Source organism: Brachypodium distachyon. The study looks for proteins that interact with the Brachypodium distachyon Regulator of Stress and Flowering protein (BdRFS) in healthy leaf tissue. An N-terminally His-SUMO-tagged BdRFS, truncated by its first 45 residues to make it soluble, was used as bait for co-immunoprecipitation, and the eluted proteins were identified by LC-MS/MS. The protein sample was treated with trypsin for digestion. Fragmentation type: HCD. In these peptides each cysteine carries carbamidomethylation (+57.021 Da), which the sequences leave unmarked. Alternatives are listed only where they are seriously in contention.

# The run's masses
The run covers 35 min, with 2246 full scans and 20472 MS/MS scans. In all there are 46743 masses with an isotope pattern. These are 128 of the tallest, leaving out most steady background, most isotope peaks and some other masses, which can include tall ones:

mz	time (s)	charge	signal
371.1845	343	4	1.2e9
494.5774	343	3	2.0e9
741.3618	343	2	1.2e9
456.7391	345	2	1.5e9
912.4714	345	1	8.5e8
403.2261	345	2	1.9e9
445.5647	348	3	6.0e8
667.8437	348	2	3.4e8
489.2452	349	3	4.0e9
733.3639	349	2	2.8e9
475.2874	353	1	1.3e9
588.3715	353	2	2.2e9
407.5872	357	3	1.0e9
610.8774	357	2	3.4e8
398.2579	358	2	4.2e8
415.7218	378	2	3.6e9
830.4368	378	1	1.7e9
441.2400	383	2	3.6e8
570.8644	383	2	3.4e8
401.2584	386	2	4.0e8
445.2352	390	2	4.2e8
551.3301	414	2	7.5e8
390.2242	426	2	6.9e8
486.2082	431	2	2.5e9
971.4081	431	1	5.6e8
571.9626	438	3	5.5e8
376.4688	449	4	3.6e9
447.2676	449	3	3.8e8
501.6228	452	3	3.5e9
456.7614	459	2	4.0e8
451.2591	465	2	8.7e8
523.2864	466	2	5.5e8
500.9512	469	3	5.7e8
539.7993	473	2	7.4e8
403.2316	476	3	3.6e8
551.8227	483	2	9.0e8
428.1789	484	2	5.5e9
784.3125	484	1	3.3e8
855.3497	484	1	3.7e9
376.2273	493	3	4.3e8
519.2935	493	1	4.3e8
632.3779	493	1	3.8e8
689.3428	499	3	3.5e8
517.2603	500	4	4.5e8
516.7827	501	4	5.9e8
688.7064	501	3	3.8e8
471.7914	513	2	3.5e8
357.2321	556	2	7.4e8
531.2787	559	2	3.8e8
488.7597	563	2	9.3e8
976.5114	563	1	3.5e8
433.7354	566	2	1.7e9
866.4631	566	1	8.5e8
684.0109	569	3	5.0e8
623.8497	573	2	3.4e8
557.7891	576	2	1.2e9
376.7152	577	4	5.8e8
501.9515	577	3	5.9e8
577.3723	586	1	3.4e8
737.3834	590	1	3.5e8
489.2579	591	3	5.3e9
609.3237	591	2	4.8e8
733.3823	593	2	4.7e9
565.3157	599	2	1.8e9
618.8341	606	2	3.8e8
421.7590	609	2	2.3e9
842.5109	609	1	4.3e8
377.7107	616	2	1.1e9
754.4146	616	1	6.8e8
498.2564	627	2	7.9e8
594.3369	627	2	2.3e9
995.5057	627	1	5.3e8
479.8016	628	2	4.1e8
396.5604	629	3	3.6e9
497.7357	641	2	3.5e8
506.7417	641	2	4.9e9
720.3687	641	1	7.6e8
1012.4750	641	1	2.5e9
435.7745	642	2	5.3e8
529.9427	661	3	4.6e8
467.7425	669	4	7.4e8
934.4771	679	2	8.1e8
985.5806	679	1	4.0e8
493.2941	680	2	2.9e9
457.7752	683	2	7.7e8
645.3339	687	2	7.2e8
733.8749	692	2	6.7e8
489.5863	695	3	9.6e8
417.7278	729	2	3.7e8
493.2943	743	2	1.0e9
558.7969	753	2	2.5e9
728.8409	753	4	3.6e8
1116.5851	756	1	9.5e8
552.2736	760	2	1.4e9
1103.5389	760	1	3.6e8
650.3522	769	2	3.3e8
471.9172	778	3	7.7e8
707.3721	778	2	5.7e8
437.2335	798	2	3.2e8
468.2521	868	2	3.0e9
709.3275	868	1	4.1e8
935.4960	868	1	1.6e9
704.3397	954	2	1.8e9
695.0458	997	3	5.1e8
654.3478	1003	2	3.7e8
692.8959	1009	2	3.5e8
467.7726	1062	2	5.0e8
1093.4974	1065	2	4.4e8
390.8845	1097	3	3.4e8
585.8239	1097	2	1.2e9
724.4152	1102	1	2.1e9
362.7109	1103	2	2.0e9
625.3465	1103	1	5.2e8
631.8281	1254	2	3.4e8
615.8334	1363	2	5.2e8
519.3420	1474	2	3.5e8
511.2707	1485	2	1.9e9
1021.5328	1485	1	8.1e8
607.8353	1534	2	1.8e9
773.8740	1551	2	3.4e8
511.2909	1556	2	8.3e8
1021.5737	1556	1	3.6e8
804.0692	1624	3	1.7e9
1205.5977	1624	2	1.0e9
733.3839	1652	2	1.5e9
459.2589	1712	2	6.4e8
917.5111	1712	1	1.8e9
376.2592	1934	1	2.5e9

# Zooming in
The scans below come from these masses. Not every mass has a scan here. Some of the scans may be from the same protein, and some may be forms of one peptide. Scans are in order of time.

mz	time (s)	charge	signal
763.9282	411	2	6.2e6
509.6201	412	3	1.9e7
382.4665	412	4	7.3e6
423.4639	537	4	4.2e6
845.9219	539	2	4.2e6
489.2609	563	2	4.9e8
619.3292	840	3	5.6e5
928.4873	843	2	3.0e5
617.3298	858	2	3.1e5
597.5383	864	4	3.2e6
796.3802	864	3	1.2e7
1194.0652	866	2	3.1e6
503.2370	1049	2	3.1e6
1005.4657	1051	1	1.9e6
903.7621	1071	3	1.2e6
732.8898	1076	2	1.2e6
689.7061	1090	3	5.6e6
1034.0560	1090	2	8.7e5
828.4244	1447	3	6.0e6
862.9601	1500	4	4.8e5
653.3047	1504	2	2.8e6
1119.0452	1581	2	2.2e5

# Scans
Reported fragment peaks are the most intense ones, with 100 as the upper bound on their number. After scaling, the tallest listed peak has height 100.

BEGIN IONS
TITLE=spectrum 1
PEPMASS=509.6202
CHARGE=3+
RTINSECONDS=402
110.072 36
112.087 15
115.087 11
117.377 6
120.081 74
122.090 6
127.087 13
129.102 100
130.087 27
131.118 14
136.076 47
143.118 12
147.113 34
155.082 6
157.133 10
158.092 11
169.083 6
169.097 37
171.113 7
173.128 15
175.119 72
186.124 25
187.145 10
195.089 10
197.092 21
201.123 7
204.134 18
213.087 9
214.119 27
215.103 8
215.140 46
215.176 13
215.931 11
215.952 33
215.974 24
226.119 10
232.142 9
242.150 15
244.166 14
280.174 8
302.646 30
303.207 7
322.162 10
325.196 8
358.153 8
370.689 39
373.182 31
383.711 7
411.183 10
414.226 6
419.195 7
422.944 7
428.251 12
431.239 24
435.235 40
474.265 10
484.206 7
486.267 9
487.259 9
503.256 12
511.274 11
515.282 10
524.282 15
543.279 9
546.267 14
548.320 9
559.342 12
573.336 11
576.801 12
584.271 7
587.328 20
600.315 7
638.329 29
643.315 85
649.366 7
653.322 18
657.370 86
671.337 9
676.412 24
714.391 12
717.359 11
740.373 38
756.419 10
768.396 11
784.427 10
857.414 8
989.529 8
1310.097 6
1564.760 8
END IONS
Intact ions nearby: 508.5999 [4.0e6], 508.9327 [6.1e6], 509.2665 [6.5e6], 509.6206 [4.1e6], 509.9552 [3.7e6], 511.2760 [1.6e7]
Assignment: VNPARPTDKLPYR
Match confidence: 0.99
Alternatives: none close
From: VOC domain-containing protein (LOC100834312, I1HL59)
Assignments:
mz,ion
112.087,Imm-R-NH3
136.076,Imm-Y
158.092,y1-NH3
175.119,y1
186.124,a2
197.092,b2-NH3
214.119,b2
325.196,int(PAR)
435.235,y3
486.267,y8-H2O++
548.320,y4
638.329,int(PARPTD)
657.370,y11++
676.412,y5
714.391,y12++

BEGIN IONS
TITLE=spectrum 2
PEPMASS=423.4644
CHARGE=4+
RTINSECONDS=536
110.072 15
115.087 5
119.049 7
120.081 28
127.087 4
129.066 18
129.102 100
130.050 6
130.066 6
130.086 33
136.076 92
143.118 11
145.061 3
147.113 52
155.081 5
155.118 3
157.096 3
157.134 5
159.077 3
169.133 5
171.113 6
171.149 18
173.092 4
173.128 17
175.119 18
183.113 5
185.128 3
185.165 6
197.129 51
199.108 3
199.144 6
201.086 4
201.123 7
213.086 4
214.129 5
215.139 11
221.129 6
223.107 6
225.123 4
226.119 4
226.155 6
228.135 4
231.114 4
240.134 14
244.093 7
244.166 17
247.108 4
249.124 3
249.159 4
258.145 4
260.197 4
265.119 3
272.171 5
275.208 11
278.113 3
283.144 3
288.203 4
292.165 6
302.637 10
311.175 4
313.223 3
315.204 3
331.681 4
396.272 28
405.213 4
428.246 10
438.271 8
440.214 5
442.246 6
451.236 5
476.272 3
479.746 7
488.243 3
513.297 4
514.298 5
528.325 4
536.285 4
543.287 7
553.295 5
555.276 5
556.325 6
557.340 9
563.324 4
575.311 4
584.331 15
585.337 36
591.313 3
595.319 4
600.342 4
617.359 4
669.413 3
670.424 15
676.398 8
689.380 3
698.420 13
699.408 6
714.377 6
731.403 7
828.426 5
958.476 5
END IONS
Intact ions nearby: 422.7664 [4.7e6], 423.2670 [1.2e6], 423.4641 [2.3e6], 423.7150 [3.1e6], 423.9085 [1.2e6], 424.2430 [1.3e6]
Assignment: EIEKAEYNEFYKK
Match confidence: 0.99
Alternatives: none close
From: Histidine kinase/HSP90-like ATPase domain-containing protein (LOC100825024, I1I838)
Assignments:
mz,ion
120.081,Imm-F
129.102,y1-H2O
130.086,y1-NH3
136.076,Imm-Y
147.113,y1
215.139,a2
225.123,b2-H2O
275.208,y2
438.271,y3
553.295,b5-H2O
585.337,y4
714.377,y5
828.426,y6

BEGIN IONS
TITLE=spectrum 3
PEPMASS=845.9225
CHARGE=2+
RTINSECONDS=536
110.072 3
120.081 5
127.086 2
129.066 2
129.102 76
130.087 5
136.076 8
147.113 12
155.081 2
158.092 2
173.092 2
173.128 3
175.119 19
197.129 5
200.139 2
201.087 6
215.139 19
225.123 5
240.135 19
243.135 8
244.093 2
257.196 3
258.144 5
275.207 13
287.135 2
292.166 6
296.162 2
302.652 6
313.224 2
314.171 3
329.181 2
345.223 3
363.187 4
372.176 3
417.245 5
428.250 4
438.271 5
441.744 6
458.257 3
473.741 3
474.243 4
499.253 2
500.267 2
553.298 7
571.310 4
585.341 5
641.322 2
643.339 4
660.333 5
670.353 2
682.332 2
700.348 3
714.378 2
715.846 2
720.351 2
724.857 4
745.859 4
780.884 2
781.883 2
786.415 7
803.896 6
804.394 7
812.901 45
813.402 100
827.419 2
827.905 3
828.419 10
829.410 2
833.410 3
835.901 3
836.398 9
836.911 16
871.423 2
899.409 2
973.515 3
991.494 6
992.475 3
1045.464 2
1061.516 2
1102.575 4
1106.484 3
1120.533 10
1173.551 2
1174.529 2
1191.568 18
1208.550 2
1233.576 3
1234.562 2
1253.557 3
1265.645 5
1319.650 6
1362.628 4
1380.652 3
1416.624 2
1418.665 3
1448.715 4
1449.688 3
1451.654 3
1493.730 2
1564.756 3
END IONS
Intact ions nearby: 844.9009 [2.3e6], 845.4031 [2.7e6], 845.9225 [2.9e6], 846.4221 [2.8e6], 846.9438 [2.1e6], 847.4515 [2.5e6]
The same neutral mass as scan 2, in a different charge state and at about the same time. Shared peaks include scan 2's y1, y2, y3, y4, y5 and y6.
Assignment: EIEKAEYNEFYKK
Match confidence: 0.99
Alternatives: none close
From: Histidine kinase/HSP90-like ATPase domain-containing protein (LOC100825024, I1I838)
Assignments:
mz,ion
120.081,Imm-F
129.102,y1-H2O
130.087,y1-NH3
136.076,Imm-Y
147.113,y1
215.139,a2
225.123,b2-H2O
243.135,b2
257.196,y2-H2O
275.207,y2
329.181,int(EKA)
372.176,b3
438.271,y3
500.267,b4
553.298,b5-H2O
571.310,b5
585.341,y4
660.333,y10++
682.332,b6-H2O
700.348,b6
714.378,y5
715.846,y11-H2O++
724.857,y11++
828.419,y6
836.911,prec-H2O++
991.494,y7
1106.484,b9
1120.533,y8
1173.551,y9-H2O
1174.529,y9-NH3
1191.568,y9
1253.557,b10
1319.650,y10
1416.624,b11
1448.715,y11

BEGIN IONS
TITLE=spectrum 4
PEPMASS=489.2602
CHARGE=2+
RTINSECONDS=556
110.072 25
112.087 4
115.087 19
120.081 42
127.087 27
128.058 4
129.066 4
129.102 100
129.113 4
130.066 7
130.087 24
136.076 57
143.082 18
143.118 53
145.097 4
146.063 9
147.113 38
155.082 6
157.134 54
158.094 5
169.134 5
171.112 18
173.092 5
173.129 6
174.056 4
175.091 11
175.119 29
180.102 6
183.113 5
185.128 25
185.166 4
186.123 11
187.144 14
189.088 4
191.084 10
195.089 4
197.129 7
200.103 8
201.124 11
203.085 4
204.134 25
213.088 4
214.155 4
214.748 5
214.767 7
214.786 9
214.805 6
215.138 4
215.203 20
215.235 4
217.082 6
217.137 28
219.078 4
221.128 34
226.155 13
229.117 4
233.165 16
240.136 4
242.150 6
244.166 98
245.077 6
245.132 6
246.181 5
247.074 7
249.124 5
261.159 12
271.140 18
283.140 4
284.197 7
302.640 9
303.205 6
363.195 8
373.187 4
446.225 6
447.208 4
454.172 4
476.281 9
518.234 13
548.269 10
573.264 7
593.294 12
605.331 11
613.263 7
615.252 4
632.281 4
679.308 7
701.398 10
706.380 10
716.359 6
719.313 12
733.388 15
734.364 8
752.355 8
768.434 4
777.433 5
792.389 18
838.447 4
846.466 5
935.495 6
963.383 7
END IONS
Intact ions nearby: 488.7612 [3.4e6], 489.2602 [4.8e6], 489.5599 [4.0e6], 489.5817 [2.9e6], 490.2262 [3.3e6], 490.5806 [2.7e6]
Assignment: MLQEISTR
Match confidence: 0.90
Alternatives: none close
From: Uncharacterized protein (LOC100843913, I1GN30)
Assignments:
mz,ion
112.087,Imm-R-NH3
129.113,Imm-R
158.094,y1-NH3
175.119,y1
217.137,a2
245.132,b2
363.195,y3
373.187,b3
476.281,y4
605.331,y5
716.359,y6-NH3
733.388,y6
846.466,y7
Another precursor seems to contribute: AAQIFSDPK [z=2] - b2 143.082, y1 147.113, y2 244.166, b3 271.140, y4 446.225, y5 593.294, y6 706.380

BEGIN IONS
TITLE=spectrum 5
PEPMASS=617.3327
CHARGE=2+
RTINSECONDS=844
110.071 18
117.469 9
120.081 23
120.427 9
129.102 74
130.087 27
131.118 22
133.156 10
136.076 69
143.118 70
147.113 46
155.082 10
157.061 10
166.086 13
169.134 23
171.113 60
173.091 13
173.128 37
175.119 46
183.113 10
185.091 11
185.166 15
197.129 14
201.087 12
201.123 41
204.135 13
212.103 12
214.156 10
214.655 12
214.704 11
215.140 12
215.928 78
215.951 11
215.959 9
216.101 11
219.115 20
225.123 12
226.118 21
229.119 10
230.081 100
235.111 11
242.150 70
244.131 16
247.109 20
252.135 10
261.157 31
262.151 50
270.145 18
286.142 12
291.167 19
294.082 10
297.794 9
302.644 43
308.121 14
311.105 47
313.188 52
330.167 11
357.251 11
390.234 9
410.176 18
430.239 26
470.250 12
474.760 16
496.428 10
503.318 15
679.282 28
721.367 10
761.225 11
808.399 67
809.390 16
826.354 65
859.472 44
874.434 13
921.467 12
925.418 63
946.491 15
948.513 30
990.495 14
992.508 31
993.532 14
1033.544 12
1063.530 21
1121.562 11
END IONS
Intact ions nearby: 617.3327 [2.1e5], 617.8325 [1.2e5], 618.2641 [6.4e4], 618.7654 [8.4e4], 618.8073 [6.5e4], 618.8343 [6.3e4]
Assignment: LSSSPCVLVSGK
Match confidence: 0.70
Alternatives: LSSSPCVIVSGK, probability 0.25
These differ only by I and L, which have the same mass.
From: Histidine kinase/HSP90-like ATPase domain-containing protein (LOC100825024, I1I838)
Assignments (top candidate):
mz,ion
129.102,y1-H2O
130.087,y1-NH3
147.113,y1
173.128,a2
183.113,b2-H2O
201.123,b2
204.135,y2
270.145,b3-H2O
291.167,y3
390.234,y4
430.239,y8++
503.318,y5
859.472,y8
1033.544,y10

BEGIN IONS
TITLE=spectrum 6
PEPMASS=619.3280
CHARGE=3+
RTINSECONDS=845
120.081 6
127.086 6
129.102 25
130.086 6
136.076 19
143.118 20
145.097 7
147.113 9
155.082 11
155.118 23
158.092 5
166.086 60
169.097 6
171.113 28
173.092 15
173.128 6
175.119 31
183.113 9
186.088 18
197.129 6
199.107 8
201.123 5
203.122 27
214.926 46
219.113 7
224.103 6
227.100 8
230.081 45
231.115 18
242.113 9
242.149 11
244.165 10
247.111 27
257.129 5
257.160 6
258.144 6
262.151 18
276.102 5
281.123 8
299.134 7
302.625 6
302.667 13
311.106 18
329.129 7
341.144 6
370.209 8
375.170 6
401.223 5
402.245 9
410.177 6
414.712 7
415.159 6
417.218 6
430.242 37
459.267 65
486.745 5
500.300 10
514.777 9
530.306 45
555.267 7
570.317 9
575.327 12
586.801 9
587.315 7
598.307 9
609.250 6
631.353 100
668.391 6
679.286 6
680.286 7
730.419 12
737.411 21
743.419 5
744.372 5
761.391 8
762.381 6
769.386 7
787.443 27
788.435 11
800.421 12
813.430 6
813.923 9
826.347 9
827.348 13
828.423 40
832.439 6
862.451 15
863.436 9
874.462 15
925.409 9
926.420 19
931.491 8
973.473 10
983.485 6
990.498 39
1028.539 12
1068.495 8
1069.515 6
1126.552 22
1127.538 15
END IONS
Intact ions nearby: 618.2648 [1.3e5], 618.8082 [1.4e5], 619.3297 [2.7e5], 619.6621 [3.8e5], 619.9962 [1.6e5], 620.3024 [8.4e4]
Assignment: VMLRPACPGSGVTAGGAVR
Match confidence: 0.99
Alternatives: none close
From: Small ribosomal subunit protein uS5c (LOC100841719, I1HD01)
Assignments:
mz,ion
158.092,y1-NH3
175.119,y1
186.088,int(AGG)
203.122,a2
224.103,int(PGS-H2O)
231.115,b2
242.113,int(PGS)
257.160,y2-NH3
258.144,int(GVT)
299.134,int(PGSG)
329.129,int(PAC)
402.245,y4
414.712,b7++
459.267,y5
500.300,b4
514.777,y12++
530.306,y6
555.267,b11-NH3++
631.353,y7
668.391,b6
730.419,y8
787.443,y9
800.421,a7
813.430,y17++
828.423,b7
874.462,y10
931.491,y11
1028.539,y12
1069.515,b10
1126.552,b11

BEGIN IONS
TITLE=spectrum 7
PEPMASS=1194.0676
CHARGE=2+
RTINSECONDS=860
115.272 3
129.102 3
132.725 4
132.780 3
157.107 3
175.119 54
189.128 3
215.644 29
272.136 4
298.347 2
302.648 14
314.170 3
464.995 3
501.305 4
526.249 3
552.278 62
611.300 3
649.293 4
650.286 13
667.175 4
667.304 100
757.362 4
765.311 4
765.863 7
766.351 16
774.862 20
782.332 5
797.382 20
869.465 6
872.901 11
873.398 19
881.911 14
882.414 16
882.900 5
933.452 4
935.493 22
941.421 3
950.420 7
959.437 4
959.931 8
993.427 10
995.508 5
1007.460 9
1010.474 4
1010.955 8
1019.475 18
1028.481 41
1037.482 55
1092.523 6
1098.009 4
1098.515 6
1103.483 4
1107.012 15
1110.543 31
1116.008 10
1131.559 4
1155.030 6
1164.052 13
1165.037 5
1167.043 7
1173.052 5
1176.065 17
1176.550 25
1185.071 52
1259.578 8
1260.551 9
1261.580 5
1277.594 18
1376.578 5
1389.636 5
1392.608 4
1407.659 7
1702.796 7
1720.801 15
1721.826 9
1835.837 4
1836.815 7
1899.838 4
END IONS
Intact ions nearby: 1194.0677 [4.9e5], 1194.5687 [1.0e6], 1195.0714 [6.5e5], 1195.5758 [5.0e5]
Assignment: VVDPVDVDRDQRPNDDFTER
Match confidence: 0.99
Alternatives: none close
From: Small ribosomal subunit protein uS5c (LOC100841719, I1HD01)
Assignments:
mz,ion
157.107,y1-H2O
175.119,y1
272.136,int(DR)
314.170,b3
526.249,int(PVDVD)
552.278,y4
611.300,b11-NH3++
649.293,y5-H2O
650.286,y5-NH3
667.304,y5
765.311,y6-NH3
765.863,y12-H2O++
766.351,y12-NH3++
774.862,y12++
782.332,y6
872.901,y14-H2O++
873.398,y14-NH3++
881.911,y14++
882.414,y14++ 13C
993.427,y8
995.508,b9
1028.481,y17-H2O++
1037.482,y17++
1092.523,b10-H2O
1098.009,b19-H2O++
1098.515,b19-H2O++ 13C
1107.012,b19++
1110.543,b10
1185.071,prec-H2O++
1259.578,y10-H2O
1260.551,y10-NH3
1277.594,y10
1392.608,y11
1702.796,b15-H2O
1835.837,b16

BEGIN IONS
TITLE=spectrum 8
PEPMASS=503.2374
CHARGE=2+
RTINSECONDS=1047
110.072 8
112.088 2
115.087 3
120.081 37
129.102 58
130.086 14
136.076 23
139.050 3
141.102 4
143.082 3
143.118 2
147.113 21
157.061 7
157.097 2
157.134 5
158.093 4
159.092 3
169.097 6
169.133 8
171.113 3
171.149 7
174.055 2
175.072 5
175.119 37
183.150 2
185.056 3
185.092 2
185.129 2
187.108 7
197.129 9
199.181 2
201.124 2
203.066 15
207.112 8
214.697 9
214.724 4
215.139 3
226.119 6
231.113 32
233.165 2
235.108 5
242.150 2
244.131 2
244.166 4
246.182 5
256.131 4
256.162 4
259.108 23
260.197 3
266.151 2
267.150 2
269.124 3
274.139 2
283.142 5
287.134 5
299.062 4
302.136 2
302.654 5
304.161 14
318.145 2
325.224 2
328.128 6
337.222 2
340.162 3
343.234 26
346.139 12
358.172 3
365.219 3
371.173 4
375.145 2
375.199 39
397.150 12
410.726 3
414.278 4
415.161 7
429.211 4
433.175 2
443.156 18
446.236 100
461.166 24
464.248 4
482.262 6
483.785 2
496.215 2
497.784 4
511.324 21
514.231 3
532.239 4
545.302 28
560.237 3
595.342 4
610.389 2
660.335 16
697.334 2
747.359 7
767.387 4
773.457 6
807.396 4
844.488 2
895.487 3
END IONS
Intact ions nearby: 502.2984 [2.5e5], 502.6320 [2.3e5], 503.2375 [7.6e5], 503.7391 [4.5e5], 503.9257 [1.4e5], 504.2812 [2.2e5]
Assignment: [Gln->pyro-Glu]-QFSDVAAER
Match confidence: 0.99
Alternatives: none close
From: Small ribosomal subunit protein uS5c (LOC100841719, I1HD01)
Assignments:
mz,ion
112.088,Imm-R-NH3
115.087,int(AA-CO)
120.081,Imm-F
143.082,int(AA)
143.118,int(VA-CO)
158.093,y1-NH3
171.113,int(VA)
175.072,int(SD-CO)
175.119,y1
185.056,int(SD-H2O)
203.066,int(SD)
207.112,int(FS-CO)
231.113,a2
235.108,int(FS)
242.150,int(VAA)
259.108,b2
287.134,y2-NH3
302.136,int(SDV)
304.161,y2
318.145,a3
328.128,b3-H2O
346.139,b3
358.172,y3-NH3
375.199,y3
429.211,y4-NH3
433.175,a4
443.156,b4-H2O
446.236,y4
461.166,b4
532.239,a5
545.302,y5
560.237,b5
660.335,y6
747.359,y7

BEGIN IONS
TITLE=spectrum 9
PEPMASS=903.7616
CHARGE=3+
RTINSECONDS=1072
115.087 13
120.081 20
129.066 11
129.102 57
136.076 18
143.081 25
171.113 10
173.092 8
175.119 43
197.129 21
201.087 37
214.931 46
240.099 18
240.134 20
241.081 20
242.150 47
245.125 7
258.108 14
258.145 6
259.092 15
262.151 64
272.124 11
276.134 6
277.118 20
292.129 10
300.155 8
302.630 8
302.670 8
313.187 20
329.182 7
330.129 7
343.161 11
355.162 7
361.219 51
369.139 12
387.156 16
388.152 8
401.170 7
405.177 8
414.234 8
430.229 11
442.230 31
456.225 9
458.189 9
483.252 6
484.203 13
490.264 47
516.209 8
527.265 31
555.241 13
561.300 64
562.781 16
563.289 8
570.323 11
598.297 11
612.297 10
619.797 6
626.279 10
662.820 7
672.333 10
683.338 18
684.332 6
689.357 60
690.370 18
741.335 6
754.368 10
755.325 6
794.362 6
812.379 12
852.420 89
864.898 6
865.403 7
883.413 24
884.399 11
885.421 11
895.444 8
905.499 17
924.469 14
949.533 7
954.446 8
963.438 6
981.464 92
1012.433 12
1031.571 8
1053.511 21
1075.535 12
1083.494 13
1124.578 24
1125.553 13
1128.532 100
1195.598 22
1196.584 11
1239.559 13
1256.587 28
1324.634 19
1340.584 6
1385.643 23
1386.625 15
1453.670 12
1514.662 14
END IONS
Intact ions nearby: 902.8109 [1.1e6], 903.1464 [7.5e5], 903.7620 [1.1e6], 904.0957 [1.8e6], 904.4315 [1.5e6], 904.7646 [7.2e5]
Assignment: AAVAEKPAGEEAAEEQFEYQAEVSR
Match confidence: 0.99
Alternatives: none close
From: Histidine kinase/HSP90-like ATPase domain-containing protein (LOC100825024, I1I838)
Assignments:
mz,ion
115.087,a2
120.081,Imm-F
129.066,int(AG)
136.076,Imm-Y
143.081,b2
171.113,int(AV)
173.092,int(AE-CO)
175.119,y1
201.087,int(AE)
240.099,int(EQ-H2O)
240.134,int(EK-H2O)
241.081,int(EE-H2O)
242.150,b3
245.125,y2-NH3
258.108,int(EQ)
258.145,int(EK)
259.092,int(EE)
262.151,y2
272.124,int(EAA)
276.134,int(QF)
277.118,int(FE)
292.129,int(YQ)
300.155,int(VAE)
313.187,b4
329.182,int(AEK)
330.129,int(EEA)
355.162,int(PAGE)
361.219,y3
401.170,int(EEAA)
405.177,int(EQF)
414.234,a5
442.230,b5
458.189,int(AEEQ)
484.203,int(PAGEE)
490.264,y4
527.265,b11++
555.241,int(PAGEEA)
561.300,y5
562.781,b12++
570.323,b6
598.297,b13++
619.797,y10-H2O++
662.820,b14++
672.333,y6-NH3
689.357,y6
852.420,y7
864.898,b17++
865.403,b17++ 13C
884.399,y15-H2O++
924.469,b10
963.438,y8-H2O
981.464,y8
1053.511,b11
1128.532,y9
1195.598,b13
1239.559,y10-NH3
1256.587,y10
1324.634,b14
1385.643,y11
1453.670,b15
1514.662,y12

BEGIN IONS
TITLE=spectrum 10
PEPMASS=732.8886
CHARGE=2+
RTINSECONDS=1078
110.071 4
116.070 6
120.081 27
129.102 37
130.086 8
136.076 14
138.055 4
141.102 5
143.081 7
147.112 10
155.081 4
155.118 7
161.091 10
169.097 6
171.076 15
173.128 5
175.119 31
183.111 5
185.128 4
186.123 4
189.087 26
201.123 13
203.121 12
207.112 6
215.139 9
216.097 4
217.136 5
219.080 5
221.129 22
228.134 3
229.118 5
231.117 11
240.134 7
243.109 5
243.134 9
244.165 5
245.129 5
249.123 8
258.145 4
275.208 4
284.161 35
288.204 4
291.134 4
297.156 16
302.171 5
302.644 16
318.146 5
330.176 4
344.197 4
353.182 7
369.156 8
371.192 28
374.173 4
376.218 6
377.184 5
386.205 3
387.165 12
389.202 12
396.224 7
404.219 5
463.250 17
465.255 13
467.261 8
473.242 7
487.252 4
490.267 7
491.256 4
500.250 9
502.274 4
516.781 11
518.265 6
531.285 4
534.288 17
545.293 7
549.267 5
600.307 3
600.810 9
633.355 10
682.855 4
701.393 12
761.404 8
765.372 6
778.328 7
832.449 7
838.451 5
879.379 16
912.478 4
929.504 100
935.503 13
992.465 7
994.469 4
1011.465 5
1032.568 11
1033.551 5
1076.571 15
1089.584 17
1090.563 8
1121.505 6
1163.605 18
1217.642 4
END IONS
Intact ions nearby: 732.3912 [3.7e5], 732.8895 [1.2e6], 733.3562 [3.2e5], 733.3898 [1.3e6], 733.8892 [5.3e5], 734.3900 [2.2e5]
Assignment: STLSFPAQVASTQK
Match confidence: 0.99
Alternatives: none close
From: Peptidase A1 domain-containing protein (LOC100837784, A0A0Q3JVN6)
Assignments:
mz,ion
120.081,Imm-F
129.102,y1-H2O
130.086,y1-NH3
141.102,int(PA-CO)
147.112,y1
161.091,a2
169.097,int(PA)
171.076,b2-H2O
173.128,int(LS-CO)
183.111,int(LS-H2O)
189.087,b2
201.123,int(LS)
215.139,int(TL)
228.134,int(QV)
245.129,int(FP)
258.145,y2-NH3
284.161,b3-H2O
297.156,int(PAQ)
302.171,b3
371.192,b4-H2O
376.218,y3
386.205,int(QVAS)
389.202,b4
396.224,int(PAQV)
463.250,y4
465.255,y9++
467.261,int(PAQVA)
518.265,b5-H2O
534.288,y5
633.355,y6
832.449,y8
912.478,y9-NH3
929.504,y9
1076.571,y10
1163.605,y11

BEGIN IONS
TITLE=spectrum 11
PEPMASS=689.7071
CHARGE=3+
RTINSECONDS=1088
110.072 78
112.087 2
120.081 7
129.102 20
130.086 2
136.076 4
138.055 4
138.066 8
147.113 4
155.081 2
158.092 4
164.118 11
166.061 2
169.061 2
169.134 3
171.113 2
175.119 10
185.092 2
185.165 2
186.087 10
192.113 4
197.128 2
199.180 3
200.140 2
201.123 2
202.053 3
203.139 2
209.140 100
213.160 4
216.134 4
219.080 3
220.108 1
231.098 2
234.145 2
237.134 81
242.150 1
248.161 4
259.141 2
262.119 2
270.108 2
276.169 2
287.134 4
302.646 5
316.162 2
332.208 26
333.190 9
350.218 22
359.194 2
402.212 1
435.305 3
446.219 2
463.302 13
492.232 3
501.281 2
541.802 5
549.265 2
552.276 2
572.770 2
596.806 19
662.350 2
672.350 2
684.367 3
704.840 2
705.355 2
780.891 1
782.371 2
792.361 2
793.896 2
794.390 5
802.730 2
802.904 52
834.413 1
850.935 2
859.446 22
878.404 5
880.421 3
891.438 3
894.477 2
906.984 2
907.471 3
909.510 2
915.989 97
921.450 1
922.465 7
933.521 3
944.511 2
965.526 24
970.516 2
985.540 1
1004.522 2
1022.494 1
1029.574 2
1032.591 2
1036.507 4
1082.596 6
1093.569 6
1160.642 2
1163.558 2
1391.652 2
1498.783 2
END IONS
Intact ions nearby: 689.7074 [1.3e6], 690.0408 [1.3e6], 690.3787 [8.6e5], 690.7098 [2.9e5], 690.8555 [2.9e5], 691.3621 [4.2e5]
Assignment: HVLLPVTDRNPYLSEGTR
Match confidence: 0.99
Alternatives: none close
From: UspA domain-containing protein (LOC100838041, I1ISC8)
Assignments:
mz,ion
110.072,Imm-H
112.087,Imm-R-NH3
136.076,Imm-Y
158.092,y1-NH3
169.134,int(PV-CO)
175.119,y1
185.165,int(VL-CO)
197.128,int(PV)
201.123,int(VT)
209.140,a2
213.160,int(VL)
237.134,b2
259.141,y2-NH3
276.169,y2
316.162,y3-NH3
332.208,b3-H2O
333.190,y3
350.218,b3
435.305,a4
463.302,b4
549.265,y5
596.806,y10++
662.350,y6
704.840,y12++
793.896,y14-H2O++
794.390,y14-NH3++
802.904,y14++
850.935,y15-NH3++
859.446,y15++
906.984,y16-H2O++
907.471,y16-NH3++
915.989,y16++
922.465,y8
965.526,y17++
1036.507,y9
1391.652,y12-NH3

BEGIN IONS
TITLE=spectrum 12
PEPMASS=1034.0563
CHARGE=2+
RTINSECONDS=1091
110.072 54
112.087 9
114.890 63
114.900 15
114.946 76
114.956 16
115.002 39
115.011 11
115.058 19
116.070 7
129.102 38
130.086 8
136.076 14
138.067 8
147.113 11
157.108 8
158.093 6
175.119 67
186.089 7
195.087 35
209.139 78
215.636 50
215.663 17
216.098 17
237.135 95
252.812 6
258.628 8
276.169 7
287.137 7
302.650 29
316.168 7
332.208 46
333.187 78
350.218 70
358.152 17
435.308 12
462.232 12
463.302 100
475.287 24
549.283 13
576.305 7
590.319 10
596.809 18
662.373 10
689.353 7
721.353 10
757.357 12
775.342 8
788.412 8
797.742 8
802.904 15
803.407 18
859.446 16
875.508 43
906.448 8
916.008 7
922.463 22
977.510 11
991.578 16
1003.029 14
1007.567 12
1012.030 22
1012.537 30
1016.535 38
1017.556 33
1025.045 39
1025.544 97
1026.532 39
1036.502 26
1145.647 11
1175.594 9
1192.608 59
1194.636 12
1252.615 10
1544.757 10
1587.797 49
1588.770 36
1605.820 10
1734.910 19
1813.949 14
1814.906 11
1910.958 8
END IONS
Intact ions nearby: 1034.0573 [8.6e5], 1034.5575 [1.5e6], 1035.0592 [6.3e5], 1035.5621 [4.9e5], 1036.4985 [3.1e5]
Same neutral mass as scan 11, at another charge and at about the same time. Shared peaks include that scan's y1, y2, y3, y8, y9, y10++, y14++ and y15++.
Assignment: HVLLPVTDRNPYLSEGTR
Match confidence: 0.99
Alternatives: none close
From: UspA domain-containing protein (LOC100838041, I1ISC8)
Assignments:
mz,ion
110.072,Imm-H
112.087,Imm-R-NH3
136.076,Imm-Y
157.108,y1-H2O
158.093,y1-NH3
175.119,y1
209.139,a2
237.135,b2
276.169,y2
332.208,b3-H2O
333.187,y3
350.218,b3
435.308,a4
462.232,y4
463.302,b4
596.809,y10++
802.904,y14++
803.407,y14++ 13C
859.446,y15++
875.508,b8
922.463,y8
1025.045,prec-H2O++
1025.544,prec-NH3++
1036.502,y9
1145.647,b10
1175.594,y10-NH3
1192.608,y10
1587.797,y14-NH3
1734.910,b15
1813.949,y16-NH3

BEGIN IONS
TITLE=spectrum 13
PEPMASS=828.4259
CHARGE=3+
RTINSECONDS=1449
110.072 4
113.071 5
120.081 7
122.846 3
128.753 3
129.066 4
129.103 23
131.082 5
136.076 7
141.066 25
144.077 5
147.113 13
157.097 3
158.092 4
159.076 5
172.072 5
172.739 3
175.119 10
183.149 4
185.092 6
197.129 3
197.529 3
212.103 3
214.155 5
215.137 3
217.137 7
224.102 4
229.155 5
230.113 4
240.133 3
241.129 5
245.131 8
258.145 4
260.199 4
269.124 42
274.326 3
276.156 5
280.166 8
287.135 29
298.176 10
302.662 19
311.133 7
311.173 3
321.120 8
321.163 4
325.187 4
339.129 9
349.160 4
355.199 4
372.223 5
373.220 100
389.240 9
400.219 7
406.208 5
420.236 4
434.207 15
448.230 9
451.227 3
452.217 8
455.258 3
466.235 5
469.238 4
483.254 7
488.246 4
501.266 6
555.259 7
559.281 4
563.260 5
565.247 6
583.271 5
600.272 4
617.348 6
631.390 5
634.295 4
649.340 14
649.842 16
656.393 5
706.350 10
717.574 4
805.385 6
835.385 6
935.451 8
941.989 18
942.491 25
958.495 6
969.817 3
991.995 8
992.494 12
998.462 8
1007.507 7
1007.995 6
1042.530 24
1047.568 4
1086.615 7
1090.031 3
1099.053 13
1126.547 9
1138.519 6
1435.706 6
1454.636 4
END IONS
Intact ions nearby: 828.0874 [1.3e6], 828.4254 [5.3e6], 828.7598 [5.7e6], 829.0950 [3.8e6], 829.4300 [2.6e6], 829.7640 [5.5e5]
Assignment: GTQITLFLRPDDKYEFADPTR
Match confidence: 0.99
Alternatives: none close
From: Histidine kinase/HSP90-like ATPase domain-containing protein (LOC100825024, I1I838)
Assignments:
mz,ion
120.081,Imm-F
131.082,a2
136.076,Imm-Y
141.066,b2-H2O
158.092,y1-NH3
159.076,b2
175.119,y1
197.129,int(IT-H2O)
212.103,int(TQ-H2O)
215.137,int(IT)
230.113,int(TQ)
269.124,b3-H2O
287.135,b3
372.223,a4
373.220,y3
400.219,b4
483.254,b5-H2O
488.246,y4
501.266,b5
555.259,y9-NH3++
559.281,y5
706.350,y6
805.385,y13++
835.385,y7
935.451,y15++
991.995,y16++
992.494,y16++ 13C
998.462,y8
1042.530,y17++
1099.053,y18++
1126.547,y9

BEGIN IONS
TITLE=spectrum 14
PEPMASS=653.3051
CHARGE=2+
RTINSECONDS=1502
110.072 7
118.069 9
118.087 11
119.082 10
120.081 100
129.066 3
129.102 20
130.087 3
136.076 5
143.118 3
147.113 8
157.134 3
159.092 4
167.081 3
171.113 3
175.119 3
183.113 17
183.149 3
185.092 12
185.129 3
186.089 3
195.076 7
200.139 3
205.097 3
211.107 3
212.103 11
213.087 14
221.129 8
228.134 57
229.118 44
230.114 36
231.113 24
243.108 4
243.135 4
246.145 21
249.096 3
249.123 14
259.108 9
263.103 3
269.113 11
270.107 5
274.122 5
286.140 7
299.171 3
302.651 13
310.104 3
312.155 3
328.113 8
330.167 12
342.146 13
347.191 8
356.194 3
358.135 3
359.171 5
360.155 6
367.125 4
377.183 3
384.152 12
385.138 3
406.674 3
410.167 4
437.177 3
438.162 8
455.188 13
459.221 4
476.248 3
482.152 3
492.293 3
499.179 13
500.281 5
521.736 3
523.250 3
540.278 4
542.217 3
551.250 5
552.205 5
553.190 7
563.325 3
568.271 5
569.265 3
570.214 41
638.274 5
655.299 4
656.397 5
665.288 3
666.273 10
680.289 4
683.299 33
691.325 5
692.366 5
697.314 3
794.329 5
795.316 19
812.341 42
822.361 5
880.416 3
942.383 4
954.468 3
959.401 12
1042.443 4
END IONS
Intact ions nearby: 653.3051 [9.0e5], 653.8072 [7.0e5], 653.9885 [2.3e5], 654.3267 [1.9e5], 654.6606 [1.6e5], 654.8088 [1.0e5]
Assignment: DPDGNALEFTQV
Match confidence: 0.99
Alternatives: none close
From: VOC domain-containing protein (LOC100834312, I1HL59)
Assignments:
mz,ion
118.087,y1
120.081,Imm-F
157.134,int(AL-CO)
185.092,a2
185.129,int(AL)
195.076,b2-H2O
212.103,int(TQ-H2O)
213.087,b2
221.129,int(FT-CO)
228.134,y2-H2O
229.118,y2-NH3
230.114,int(TQ)
231.113,int(FT-H2O)
243.108,int(GNA)
243.135,int(LE)
246.145,y2
249.123,int(FT)
270.107,int(PDG)
299.171,int(NAL)
310.104,b3-H2O
328.113,b3
330.167,y3-NH3
347.191,y3
356.194,int(GNAL)
358.135,int(DGNA)
359.171,int(FTQ-H2O)
367.125,b4-H2O
377.183,int(FTQ)
384.152,int(PDGN)
385.138,b4
455.188,int(PDGNA)
476.248,y4-H2O
482.152,b5-NH3
499.179,b5
542.217,a6
552.205,b6-H2O
553.190,b6-NH3
568.271,int(PDGNAL)
570.214,b6
655.299,a7
665.288,b7-H2O
666.273,b7-NH3
683.299,b7
794.329,b8-H2O
795.316,b8-NH3
812.341,b8
942.383,b9-NH3
959.401,b9
1042.443,b10-H2O

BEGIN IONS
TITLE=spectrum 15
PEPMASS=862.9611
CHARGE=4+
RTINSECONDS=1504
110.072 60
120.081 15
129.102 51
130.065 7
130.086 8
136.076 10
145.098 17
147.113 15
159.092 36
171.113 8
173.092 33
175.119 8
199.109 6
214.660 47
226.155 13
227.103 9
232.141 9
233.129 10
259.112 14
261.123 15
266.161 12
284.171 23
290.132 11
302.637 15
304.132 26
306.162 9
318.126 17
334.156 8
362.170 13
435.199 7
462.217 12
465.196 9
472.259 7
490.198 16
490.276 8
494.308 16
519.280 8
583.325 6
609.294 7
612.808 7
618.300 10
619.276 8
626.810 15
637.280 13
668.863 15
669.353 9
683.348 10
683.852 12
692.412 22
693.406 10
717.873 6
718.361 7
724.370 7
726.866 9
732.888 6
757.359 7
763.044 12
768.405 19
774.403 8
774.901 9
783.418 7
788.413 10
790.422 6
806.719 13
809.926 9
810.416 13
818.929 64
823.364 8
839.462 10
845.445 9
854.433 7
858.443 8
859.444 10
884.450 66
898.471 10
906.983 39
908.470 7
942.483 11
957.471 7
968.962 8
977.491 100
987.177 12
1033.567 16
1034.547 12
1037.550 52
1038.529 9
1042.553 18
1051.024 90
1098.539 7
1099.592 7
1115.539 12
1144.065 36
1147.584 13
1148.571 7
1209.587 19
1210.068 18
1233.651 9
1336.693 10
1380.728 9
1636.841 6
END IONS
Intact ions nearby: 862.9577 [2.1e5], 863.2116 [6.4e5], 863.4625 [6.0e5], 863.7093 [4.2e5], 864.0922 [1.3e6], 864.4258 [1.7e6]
Assignment: KPYTPPSWASHLSLAPPHTFSLGHFPTPIHK
Match confidence: 0.99
Alternatives: none close
From: D-cysteine desulfhydrase (LOC100825308, I1IEP8)
Assignments:
mz,ion
110.072,Imm-H
120.081,Imm-F
129.102,y1-H2O
130.086,y1-NH3
136.076,Imm-Y
147.113,y1
159.092,Imm-W
226.155,b2
266.161,y2-H2O
284.171,y2
362.170,int(PYT)
472.259,b4-H2O
494.308,y4
618.300,b11-NH3++
626.810,b11++
683.348,b12++
683.852,b12++ 13C
692.412,y6
717.873,b13-H2O++
718.361,b13-NH3++
726.866,b13++
732.888,y13-NH3++
768.405,b21+++
774.403,b14-H2O++
774.901,b14-NH3++
783.418,b14++
809.926,y14++
810.416,b15-NH3++
818.929,b15++
839.462,y7
858.443,y15++
898.471,y16-NH3++
906.983,y16++
942.483,y17++
957.471,b8
987.177,y27+++
1033.567,y9
1042.553,y19++
1098.539,b10-NH3
1115.539,b10
1233.651,y11
1380.728,y12
1636.841,b15

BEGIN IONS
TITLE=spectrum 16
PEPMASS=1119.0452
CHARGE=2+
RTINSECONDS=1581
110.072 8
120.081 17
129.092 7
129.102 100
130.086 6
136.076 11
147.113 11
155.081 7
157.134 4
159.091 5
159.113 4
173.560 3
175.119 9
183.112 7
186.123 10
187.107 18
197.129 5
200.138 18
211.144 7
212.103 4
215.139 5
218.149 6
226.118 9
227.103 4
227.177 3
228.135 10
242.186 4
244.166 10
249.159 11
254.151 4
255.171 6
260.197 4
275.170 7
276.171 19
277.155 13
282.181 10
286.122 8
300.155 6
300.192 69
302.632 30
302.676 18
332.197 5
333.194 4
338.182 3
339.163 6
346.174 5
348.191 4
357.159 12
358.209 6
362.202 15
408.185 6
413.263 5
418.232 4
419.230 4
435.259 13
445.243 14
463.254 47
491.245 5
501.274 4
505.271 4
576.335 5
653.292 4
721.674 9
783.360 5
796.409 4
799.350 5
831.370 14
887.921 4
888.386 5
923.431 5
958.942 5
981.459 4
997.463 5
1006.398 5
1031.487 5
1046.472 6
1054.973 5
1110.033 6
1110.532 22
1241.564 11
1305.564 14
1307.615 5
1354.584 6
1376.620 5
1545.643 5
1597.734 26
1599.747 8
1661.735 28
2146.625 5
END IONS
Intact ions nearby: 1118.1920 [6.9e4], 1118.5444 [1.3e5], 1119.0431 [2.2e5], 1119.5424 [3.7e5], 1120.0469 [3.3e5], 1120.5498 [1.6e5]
Assignment: SVIYIPGMAPMSNEEIM[Oxidation]NPK
Match confidence: 0.50
Alternatives: SVIYIPGMAPM[Oxidation]SNEEIMNPK, probability 0.40
These differ only in where the modification sits.
From: Histidine kinase/HSP90-like ATPase domain-containing protein (LOC100825024, I1I838)
Assignments (top candidate):
mz,ion
129.102,y1-H2O
130.086,y1-NH3
136.076,Imm-Y
147.113,y1
159.113,a2
187.107,b2
244.166,y2
282.181,b3-H2O
286.122,int(PGM)
300.192,b3
357.159,int(PGMA)
358.209,y3
435.259,a4
445.243,b4-H2O
463.254,b4
576.335,b5
653.292,y11++
831.370,y15++
887.921,y16++
1110.033,prec-H2O++
1110.532,prec-NH3++
1376.620,y12
1597.734,y15-CH4SO
1661.735,y15

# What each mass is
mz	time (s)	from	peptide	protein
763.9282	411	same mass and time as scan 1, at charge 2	VNPARPTDKLPYR	VOC domain-containing protein (I1HL59)
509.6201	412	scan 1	VNPARPTDKLPYR	VOC domain-containing protein (I1HL59)
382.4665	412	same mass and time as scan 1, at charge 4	VNPARPTDKLPYR	VOC domain-containing protein (I1HL59)
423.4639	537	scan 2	EIEKAEYNEFYKK	Histidine kinase/HSP90-like ATPase domain-containing protein (I1I838)
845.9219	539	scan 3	EIEKAEYNEFYKK	Histidine kinase/HSP90-like ATPase domain-containing protein (I1I838)
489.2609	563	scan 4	MLQEISTR	Uncharacterized protein (I1GN30)
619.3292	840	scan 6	VMLRPACPGSGVTAGGAVR	Small ribosomal subunit protein uS5c (I1HD01)
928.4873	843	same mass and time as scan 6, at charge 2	VMLRPACPGSGVTAGGAVR	Small ribosomal subunit protein uS5c (I1HD01)
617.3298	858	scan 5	LSSSPCVLVSGK (I or L uncertain)	Histidine kinase/HSP90-like ATPase domain-containing protein (I1I838)
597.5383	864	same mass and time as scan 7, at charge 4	VVDPVDVDRDQRPNDDFTER	Small ribosomal subunit protein uS5c (I1HD01)
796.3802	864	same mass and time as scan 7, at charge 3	VVDPVDVDRDQRPNDDFTER	Small ribosomal subunit protein uS5c (I1HD01)
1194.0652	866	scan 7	VVDPVDVDRDQRPNDDFTER	Small ribosomal subunit protein uS5c (I1HD01)
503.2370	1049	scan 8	[Gln->pyro-Glu]-QFSDVAAER	Small ribosomal subunit protein uS5c (I1HD01)
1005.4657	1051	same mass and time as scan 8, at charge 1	[Gln->pyro-Glu]-QFSDVAAER	Small ribosomal subunit protein uS5c (I1HD01)
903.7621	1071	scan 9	AAVAEKPAGEEAAEEQFEYQAEVSR	Histidine kinase/HSP90-like ATPase domain-containing protein (I1I838)
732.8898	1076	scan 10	STLSFPAQVASTQK	Peptidase A1 domain-containing protein (A0A0Q3JVN6)
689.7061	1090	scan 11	HVLLPVTDRNPYLSEGTR	UspA domain-containing protein (I1ISC8)
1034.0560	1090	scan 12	HVLLPVTDRNPYLSEGTR	UspA domain-containing protein (I1ISC8)
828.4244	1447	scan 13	GTQITLFLRPDDKYEFADPTR	Histidine kinase/HSP90-like ATPase domain-containing protein (I1I838)
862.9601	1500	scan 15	KPYTPPSWASHLSLAPPHTFSLGHFPTPIHK	D-cysteine desulfhydrase (I1IEP8)
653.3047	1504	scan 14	DPDGNALEFTQV	VOC domain-containing protein (I1HL59)
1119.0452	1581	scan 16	SVIYIPGMAPMSNEEIM[Oxidation]NPK (site uncertain)	Histidine kinase/HSP90-like ATPase domain-containing protein (I1I838)

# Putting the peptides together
- Scans 1 and 14: 2 peptides of VOC domain-containing protein (LOC100834312, I1HL59). These scans cover residues 106-118 and 188-199 of its 199 residues.
- Scans 2, 3, 5, 9, 13 and 16: 5 peptides of Histidine kinase/HSP90-like ATPase domain-containing protein (LOC100825024, I1I838). These scans cover residues 62-86, 249-269, 344-356, 380-399 and 634-645 of its 783 residues.
- Scans 6, 7 and 8: 3 peptides of Small ribosomal subunit protein uS5c (LOC100841719, I1HD01). These scans cover residues 152-171, 252-270 and 307-315 of its 324 residues.